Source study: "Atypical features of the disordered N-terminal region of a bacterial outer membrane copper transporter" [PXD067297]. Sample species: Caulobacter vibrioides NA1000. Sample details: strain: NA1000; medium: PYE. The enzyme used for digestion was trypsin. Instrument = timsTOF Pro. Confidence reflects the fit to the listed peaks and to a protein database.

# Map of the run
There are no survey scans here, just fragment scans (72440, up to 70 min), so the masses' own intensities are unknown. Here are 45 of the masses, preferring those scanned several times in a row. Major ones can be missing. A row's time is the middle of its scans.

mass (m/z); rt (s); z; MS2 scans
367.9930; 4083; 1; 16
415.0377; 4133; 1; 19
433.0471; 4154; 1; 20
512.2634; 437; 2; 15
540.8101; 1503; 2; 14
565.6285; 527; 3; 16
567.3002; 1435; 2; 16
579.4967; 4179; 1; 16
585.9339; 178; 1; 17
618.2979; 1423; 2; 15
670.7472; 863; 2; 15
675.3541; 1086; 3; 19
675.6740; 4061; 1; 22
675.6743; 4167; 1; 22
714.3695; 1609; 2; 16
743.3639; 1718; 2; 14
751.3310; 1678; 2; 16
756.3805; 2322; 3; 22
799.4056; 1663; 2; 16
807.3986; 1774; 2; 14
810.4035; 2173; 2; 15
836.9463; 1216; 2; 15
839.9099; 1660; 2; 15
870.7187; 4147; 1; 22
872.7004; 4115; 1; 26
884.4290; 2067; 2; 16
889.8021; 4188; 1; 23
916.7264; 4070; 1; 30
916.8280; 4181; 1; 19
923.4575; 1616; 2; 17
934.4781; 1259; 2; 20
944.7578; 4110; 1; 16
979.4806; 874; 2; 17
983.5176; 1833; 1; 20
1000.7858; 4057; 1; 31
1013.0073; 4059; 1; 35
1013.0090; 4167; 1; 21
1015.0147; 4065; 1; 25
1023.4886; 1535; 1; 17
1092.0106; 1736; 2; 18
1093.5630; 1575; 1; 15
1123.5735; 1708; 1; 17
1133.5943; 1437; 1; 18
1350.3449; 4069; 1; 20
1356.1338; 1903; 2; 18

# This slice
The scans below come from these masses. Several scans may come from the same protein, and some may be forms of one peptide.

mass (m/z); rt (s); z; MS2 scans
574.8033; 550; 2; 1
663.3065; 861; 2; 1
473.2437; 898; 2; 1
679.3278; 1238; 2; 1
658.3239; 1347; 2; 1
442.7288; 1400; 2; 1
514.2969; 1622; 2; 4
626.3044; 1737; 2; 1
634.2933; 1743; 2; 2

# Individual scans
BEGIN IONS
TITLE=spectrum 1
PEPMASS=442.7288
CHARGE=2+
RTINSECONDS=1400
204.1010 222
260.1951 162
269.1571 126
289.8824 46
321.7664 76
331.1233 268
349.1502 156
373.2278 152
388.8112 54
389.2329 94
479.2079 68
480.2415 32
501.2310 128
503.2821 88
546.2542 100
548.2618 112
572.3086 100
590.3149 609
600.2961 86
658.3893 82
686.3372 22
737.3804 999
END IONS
Fragment matches: y2+ +IK (260.20), y3+ +E (389.23), y4+ +N (503.28), y5+ +S (590.31), y6+ +F (737.38), y5-H2O+ (572.31), int SNE (331.12), int FSN (349.15)
Candidates:
1) FFSNEIK, almost certain, 99%
Protein: Phosphate acyltransferase (plsX, Q9A8I5)

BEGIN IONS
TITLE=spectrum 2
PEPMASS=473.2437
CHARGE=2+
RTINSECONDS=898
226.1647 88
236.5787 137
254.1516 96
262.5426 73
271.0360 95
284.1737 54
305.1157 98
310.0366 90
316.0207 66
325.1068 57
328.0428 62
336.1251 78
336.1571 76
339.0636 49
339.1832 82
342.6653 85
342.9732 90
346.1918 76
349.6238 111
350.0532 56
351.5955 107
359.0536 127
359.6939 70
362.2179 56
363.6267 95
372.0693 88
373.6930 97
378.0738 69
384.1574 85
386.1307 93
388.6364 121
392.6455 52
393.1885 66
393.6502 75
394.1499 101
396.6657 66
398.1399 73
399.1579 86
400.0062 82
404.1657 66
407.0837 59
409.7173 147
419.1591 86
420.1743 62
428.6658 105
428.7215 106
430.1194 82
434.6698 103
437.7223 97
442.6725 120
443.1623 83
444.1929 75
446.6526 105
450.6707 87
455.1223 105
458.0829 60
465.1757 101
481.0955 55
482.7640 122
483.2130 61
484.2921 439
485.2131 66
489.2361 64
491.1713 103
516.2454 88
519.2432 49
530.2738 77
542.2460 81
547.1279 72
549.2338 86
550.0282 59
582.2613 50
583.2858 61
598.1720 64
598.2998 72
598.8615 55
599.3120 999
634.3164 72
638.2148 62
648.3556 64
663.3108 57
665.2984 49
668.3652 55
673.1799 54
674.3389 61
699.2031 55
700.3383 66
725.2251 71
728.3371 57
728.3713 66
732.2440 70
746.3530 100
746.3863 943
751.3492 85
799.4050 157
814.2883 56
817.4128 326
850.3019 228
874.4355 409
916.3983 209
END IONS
Fragment matches: y2+ +HK (284.17), y4+ +SI (484.29), y5+ +D (599.31), y6+ +F (746.39), y6++ (373.69), y7+ +A (817.41), y8+ +G (874.44), y8++ (437.72), b6+ (549.23), y6-H2O+ (728.37), y7-H2O+ (799.41), y8-H2O++ (428.72), b5-H2O+ (444.19)
Candidates:
1) AGAFDSIHK, almost certain, 99%
Protein: DNA polymerase III subunit alpha (dnaE1, B8GWS6)

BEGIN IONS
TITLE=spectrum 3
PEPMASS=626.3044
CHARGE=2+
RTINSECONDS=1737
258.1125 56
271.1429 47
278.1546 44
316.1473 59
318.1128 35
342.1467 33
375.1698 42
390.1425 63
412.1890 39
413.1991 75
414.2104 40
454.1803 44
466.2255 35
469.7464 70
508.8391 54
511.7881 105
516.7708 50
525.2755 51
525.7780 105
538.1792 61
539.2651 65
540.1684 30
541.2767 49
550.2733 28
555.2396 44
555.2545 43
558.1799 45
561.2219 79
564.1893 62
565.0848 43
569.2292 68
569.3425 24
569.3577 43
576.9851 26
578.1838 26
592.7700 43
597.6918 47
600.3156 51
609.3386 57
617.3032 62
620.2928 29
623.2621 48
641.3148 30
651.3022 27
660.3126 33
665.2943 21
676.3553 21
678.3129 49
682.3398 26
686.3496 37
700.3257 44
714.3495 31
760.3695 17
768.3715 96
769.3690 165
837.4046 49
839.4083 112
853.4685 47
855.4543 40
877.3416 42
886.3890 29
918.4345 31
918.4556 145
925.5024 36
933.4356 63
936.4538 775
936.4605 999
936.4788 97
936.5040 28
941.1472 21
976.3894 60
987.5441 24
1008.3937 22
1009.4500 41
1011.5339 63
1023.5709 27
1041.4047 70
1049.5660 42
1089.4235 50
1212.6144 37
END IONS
Fragment matches: y2+ +MK (278.15), y4+ +FN (539.27), y6+ +TQ (768.37), y7+ +A (839.41), y8+ +P (936.46), y9++ +L (525.28), b3+ +SDL (316.15), b4+ +P (413.20), y3-NH3+ (375.17), y8-H2O+ (918.46), b5-H2O+ (466.23), precursor-H2O++ (617.30)
Candidates:
1) SDLPATQFNMK, almost certain, 99%
Protein: DNA polymerase III subunit alpha (dnaE1, B8GWS6)

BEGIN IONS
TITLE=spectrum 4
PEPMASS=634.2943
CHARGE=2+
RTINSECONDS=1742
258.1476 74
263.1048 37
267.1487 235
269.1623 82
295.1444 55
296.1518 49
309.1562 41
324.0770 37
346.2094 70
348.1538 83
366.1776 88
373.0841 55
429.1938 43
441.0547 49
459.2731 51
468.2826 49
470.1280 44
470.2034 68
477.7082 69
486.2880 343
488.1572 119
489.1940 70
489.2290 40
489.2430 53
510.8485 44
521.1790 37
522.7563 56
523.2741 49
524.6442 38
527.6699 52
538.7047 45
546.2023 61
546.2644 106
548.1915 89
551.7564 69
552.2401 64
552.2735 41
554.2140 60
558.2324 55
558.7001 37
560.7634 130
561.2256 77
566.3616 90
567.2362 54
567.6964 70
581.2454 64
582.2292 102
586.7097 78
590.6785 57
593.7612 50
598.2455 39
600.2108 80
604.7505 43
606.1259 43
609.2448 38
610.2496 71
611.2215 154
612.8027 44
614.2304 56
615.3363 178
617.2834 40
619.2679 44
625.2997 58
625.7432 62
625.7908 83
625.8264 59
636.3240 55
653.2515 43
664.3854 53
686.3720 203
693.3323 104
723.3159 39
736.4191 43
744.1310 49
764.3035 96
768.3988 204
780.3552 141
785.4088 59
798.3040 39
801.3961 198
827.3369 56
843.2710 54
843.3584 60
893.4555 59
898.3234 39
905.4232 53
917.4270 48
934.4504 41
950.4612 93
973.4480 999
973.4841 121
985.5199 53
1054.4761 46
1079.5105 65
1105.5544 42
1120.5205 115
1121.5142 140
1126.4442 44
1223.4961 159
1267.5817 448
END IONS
Fragment matches: y4+ (486.29), y5+ +E (615.34), y6+ +A (686.37), y7+ +D (801.40), y9+ +GD (973.45), y10+ +F (1120.52), y10++ (560.76), b2+ +FF (295.14), b5+ +GDD (582.23), b6+ +A (653.25), y2-H2O+ (258.15), y4-H2O+ (468.28), y10-H2O++ (551.76), y10-NH3++ (552.24), b7-H2O+ (764.30), a2+ (267.15), precursor-H2O++ (625.30), precursor-NH3++ (625.79), precursor+ (1267.58), y10+ isotope (1121.51)
Candidates:
1) FFGDDAEPIEK, almost certain, 99%
Protein: DNA polymerase III subunit alpha (dnaE1, B8GWS6)

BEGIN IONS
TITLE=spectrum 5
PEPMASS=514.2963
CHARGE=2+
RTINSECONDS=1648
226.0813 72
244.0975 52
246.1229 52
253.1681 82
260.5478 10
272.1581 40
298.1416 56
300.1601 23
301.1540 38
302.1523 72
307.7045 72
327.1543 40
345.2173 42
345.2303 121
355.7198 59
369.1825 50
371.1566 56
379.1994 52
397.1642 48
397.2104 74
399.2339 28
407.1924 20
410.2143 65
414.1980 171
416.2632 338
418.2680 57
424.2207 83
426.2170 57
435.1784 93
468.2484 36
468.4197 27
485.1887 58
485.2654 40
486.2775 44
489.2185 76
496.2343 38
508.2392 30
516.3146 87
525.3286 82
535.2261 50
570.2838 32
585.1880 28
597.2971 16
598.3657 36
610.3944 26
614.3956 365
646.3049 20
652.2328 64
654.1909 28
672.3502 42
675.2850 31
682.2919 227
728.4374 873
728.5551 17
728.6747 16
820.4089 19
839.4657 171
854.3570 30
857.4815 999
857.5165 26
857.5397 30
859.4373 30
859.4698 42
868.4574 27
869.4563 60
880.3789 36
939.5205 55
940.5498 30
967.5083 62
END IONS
Fragment matches: y3+ +GLR (345.23), y4+ +A (416.26), y6+ +VV (614.40), y6++ (307.70), y7+ +N (728.44), y8+ +E (857.48), b3+ +AVE (300.16), b4+ +N (414.20), y4-NH3+ (399.23), y8-H2O+ (839.47), y9-NH3+ (939.52), b4-NH3+ (397.16), b5-NH3+ (496.23), a3+ (272.16)
Candidates:
1) AVENVVAGLR, almost certain, 99%
Protein: DNA polymerase III subunit alpha (dnaE1, B8GWS6)

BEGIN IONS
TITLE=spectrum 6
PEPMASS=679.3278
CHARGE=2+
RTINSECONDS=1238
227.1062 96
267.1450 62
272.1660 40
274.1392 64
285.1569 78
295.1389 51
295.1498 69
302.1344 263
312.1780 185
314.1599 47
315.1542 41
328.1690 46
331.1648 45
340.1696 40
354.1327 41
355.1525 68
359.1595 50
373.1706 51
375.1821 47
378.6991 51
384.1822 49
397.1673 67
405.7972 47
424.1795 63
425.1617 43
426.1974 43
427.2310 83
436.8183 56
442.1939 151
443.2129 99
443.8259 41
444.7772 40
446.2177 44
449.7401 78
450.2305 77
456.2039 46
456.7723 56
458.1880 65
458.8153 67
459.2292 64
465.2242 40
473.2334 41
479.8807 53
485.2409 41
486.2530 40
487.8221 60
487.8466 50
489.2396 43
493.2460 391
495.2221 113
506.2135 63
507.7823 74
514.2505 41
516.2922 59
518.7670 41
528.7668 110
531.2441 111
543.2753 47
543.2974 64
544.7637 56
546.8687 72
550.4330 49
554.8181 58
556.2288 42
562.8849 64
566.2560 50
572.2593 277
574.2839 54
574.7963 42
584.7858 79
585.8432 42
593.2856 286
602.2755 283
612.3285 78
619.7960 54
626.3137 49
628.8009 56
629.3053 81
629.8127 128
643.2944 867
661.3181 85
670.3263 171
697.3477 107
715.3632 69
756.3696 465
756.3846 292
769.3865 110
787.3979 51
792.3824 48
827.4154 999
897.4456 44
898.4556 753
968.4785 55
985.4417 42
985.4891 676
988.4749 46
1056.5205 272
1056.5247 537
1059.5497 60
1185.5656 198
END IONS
Fragment matches: y2+ +HR (312.18), y3+ +M (443.21), y4+ +E (572.26), y5+ +A (643.29), y6+ +L (756.38), y6++ (378.70), y7+ +A (827.42), y8+ +A (898.46), y9+ +S (985.49), y9++ (493.25), y10+ +A (1056.52), y10++ (528.77), y11+ +E (1185.57), y11++ (593.29), y12++ +A (628.80), b3+ +TAE (302.13), b4+ +A (373.17), b6+ +SA (531.24), b7+ +A (602.28), b8+ +L (715.36), y2-NH3+ (295.15), y3-NH3+ (426.20), y12-H2O++ (619.80), b5-H2O+ (442.19), b8-H2O+ (697.35), b10-H2O+ (897.45), a3+ (274.14), a7+ (574.28), precursor-H2O++ (670.33), y12++ isotope (629.31)
Candidates:
1) TAEASAALAEMHR, almost certain, 99%
Protein: DNA polymerase III subunit alpha (dnaE1, B8GWS6)

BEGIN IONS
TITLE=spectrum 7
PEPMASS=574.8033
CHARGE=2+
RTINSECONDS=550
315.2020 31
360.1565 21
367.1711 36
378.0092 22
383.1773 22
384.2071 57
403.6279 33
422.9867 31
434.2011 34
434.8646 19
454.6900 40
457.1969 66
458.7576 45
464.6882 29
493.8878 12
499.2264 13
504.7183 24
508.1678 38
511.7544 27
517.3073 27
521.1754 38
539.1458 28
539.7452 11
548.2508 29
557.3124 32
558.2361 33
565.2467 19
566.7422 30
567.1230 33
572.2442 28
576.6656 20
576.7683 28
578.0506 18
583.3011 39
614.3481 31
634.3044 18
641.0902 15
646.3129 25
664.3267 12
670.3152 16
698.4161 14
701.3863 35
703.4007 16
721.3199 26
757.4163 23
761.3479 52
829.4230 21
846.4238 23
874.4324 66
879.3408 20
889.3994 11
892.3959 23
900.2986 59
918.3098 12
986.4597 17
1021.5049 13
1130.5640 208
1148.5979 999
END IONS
Fragment matches: y7+ (892.40), b5+ (646.31), b6+ +D (761.35), b7+ +L (874.43), precursor+ (1148.60)
Candidates:
1) KKEEMDLQK, highly likely, 90%
Protein: DNA polymerase III subunit alpha (dnaE1, B8GWS6)

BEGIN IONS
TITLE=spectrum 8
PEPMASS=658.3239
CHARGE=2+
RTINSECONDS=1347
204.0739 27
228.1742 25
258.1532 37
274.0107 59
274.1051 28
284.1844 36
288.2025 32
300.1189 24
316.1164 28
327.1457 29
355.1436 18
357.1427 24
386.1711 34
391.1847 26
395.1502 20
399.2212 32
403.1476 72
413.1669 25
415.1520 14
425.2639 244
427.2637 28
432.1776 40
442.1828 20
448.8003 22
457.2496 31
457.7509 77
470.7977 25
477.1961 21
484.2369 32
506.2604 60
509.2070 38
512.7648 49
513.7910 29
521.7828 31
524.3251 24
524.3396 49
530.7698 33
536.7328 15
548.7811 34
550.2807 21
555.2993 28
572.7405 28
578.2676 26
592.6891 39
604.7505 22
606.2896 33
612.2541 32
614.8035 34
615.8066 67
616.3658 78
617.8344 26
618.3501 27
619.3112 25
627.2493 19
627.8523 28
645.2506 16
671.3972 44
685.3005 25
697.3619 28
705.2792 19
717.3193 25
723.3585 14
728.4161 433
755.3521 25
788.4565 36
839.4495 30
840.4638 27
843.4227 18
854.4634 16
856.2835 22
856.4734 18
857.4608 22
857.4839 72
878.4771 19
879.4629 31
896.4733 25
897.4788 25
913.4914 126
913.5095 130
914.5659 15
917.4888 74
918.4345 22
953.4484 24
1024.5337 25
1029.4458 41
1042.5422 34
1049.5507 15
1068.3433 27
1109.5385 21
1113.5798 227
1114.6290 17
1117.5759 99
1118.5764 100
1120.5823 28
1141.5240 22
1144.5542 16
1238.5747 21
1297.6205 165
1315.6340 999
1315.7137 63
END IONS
Fragment matches: y2+ +LR (288.20), y3+ +H (425.26), y4+ +V (524.33), y5+ +F (671.40), y6+ +G (728.42), y7+ +Q (856.47), y8+ +G (913.49), y8++ (457.25), y9+ +E (1042.54), y9++ (521.78), y10+ +A (1113.58), y11++ +D (614.80), b3+ +SDA (274.11), b4+ +E (403.15), b7+ +GQG (645.25), b11+ (1141.52), y7-NH3+ (839.45), y8-NH3+ (896.47), y9-H2O+ (1024.53), y9-H2O++ (512.76), y10-NH3++ (548.78), y11-NH3++ (606.29), b7-H2O+ (627.25), precursor+ (1315.63), y8-NH3+ isotope (897.48)
Candidates:
1) SDAEGQGFVHLR, almost certain, 99%
Protein: DNA polymerase III subunit alpha (dnaE1, B8GWS6)
Probably mixed in: VVAEETAGAIVEK [z=2] - b4+ (399.22), y6+ (616.37), y9+ (917.49), y11+ (1117.58)

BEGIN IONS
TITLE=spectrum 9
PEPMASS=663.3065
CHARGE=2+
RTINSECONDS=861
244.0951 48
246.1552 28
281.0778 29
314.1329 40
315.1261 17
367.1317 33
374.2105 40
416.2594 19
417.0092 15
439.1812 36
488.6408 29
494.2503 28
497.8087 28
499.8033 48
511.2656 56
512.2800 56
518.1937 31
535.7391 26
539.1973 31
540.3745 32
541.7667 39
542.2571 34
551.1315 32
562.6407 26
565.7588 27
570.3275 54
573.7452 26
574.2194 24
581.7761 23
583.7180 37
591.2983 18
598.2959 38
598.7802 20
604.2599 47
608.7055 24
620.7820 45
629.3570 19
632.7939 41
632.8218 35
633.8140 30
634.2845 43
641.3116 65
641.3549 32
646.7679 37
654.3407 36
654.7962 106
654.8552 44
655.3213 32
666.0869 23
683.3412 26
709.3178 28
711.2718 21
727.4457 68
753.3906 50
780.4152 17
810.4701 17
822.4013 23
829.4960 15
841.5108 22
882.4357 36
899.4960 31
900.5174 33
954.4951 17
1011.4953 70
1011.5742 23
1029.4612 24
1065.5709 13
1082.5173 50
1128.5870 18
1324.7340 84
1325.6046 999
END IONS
Fragment matches: y2+ +AR (246.16), y3+ +Q (374.21), y4+ +H (511.27), y6+ +LE (753.39), y7+ +E (882.44), y8+ +E (1011.50), y9+ +A (1082.52), y9++ (541.77), b2+ +NE (244.10), b3+ +A (315.13), y4-NH3+ (494.25), precursor-NH3++ (654.80), precursor+ (1325.60)
Candidates:
1) NEAEELEHQAR, almost certain, 99%
Protein: DNA polymerase III subunit alpha (dnaE1, B8GWS6)

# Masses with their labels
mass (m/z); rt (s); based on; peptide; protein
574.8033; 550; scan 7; KKEEMDLQK; dnaE1
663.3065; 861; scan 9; NEAEELEHQAR; dnaE1
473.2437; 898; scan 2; AGAFDSIHK; dnaE1
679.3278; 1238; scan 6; TAEASAALAEMHR; dnaE1
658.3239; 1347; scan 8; SDAEGQGFVHLR; dnaE1
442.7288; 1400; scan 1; FFSNEIK; plsX
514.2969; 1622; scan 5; AVENVVAGLR; dnaE1
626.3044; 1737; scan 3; SDLPATQFNMK; dnaE1
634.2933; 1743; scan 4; FFGDDAEPIEK; dnaE1

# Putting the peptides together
- Scans 2, 3, 4, 5, 6, 7, 8 and 9: 8 peptides of DNA polymerase III subunit alpha (dnaE1, B8GWS6). These scans cover residues 2-13, 156-168, 295-305, 539-549, 709-717, 877-885 and 1053-1073 of its 1143 residues.